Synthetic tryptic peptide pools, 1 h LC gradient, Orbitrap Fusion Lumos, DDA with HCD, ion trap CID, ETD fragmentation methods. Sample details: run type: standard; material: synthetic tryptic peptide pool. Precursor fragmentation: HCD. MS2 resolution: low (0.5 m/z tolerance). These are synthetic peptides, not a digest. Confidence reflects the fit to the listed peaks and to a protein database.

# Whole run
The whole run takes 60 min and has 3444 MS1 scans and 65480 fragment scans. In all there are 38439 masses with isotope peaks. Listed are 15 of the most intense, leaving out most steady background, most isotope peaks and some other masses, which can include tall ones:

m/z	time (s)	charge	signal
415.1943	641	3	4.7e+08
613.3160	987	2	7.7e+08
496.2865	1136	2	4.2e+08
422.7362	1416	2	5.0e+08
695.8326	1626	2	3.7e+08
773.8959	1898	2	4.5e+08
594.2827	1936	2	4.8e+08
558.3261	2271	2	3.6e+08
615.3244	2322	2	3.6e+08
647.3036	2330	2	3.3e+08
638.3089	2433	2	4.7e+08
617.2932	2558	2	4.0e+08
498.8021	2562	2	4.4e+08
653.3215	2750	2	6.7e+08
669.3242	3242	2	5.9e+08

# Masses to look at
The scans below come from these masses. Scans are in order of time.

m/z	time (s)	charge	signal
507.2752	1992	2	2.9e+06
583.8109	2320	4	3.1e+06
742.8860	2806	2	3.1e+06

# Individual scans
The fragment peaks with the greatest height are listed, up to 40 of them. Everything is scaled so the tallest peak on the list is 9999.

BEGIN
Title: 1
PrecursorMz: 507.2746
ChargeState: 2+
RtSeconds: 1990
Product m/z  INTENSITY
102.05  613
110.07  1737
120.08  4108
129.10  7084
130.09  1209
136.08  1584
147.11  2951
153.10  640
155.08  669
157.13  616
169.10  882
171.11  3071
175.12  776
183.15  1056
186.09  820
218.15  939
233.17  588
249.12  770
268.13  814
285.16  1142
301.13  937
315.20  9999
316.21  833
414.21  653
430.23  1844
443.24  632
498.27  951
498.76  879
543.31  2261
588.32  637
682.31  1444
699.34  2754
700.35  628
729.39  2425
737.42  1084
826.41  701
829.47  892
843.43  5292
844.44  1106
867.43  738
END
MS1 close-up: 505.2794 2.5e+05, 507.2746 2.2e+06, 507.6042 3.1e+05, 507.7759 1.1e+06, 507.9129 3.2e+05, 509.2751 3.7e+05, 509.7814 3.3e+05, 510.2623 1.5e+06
Assignments:
y1 +Q 147.11
y6 699.34
b2 +KW 315.20
b3 +D 430.23
b4 +I 543.31
y1-H2O 129.10
y6-NH3 682.31
precursor-H2O²⁺ 498.27
y6 M+1 700.35
Peptide call: KWDINLPQ [95%]

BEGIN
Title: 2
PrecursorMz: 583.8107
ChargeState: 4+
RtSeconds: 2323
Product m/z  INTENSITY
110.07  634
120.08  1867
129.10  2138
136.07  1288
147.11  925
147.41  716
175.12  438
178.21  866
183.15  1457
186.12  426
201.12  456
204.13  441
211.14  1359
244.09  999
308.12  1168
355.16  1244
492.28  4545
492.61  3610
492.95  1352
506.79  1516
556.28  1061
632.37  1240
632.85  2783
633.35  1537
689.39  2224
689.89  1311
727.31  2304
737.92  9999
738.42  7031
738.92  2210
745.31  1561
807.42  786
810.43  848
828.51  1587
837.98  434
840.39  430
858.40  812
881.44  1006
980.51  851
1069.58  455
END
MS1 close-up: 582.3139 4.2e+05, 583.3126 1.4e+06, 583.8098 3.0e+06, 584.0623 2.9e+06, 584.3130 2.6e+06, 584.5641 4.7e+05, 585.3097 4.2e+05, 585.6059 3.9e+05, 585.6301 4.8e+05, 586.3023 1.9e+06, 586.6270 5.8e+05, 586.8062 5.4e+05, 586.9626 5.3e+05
Assignments:
y1 +K 147.11
y4²⁺ +NPE 244.09
y5²⁺ +Q 308.12
y7 +RS 858.40
y10²⁺ +NC[Carbamidomethyl]M 632.37
y12²⁺ +IL 745.31
b3²⁺ +YEK 211.14
b9 1069.58
b12²⁺ +NC[Carbamidomethyl]M 737.92
b16²⁺ 980.51
y1-H2O 129.10
y3-H2O 355.16
y7-H2O 840.39
imm. Y 136.07
Peptide call: YEKPLVIILNC[Carbamidomethyl]MRSQNPEK [90%]

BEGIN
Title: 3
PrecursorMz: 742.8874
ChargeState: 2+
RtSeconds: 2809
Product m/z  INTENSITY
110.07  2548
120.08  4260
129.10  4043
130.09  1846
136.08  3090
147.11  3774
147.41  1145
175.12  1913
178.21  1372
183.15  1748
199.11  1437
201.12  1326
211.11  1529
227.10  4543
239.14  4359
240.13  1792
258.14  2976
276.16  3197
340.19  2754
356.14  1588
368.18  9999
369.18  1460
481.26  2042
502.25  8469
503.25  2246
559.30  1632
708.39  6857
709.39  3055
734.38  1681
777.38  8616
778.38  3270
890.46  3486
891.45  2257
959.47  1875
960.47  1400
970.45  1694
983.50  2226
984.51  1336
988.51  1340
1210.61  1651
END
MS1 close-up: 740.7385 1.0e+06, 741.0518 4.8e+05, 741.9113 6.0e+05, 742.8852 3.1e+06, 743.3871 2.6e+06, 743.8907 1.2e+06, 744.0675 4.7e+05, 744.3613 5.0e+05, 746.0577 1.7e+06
Assignments:
y1 +R 175.12
y4 +LLT 502.25
y6 +FQ 777.38
b5 708.39
b7 +FQ 983.50
b2-H2O or y2-H2O 258.14
y2 or b2 276.16
imm. F 120.08
y4 M+1 503.25
b5 M+1 709.39
y6 M+1 778.38
b7 M+1 984.51
Peptide call: QM[Oxidation]FREFQLLTR [75%]

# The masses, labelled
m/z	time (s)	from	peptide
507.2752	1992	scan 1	KWDINLPQ
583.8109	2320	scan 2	YEKPLVIILNC[Carbamidomethyl]MRSQNPEK
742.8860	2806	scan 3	QM[Oxidation]FREFQLLTR (uncertain)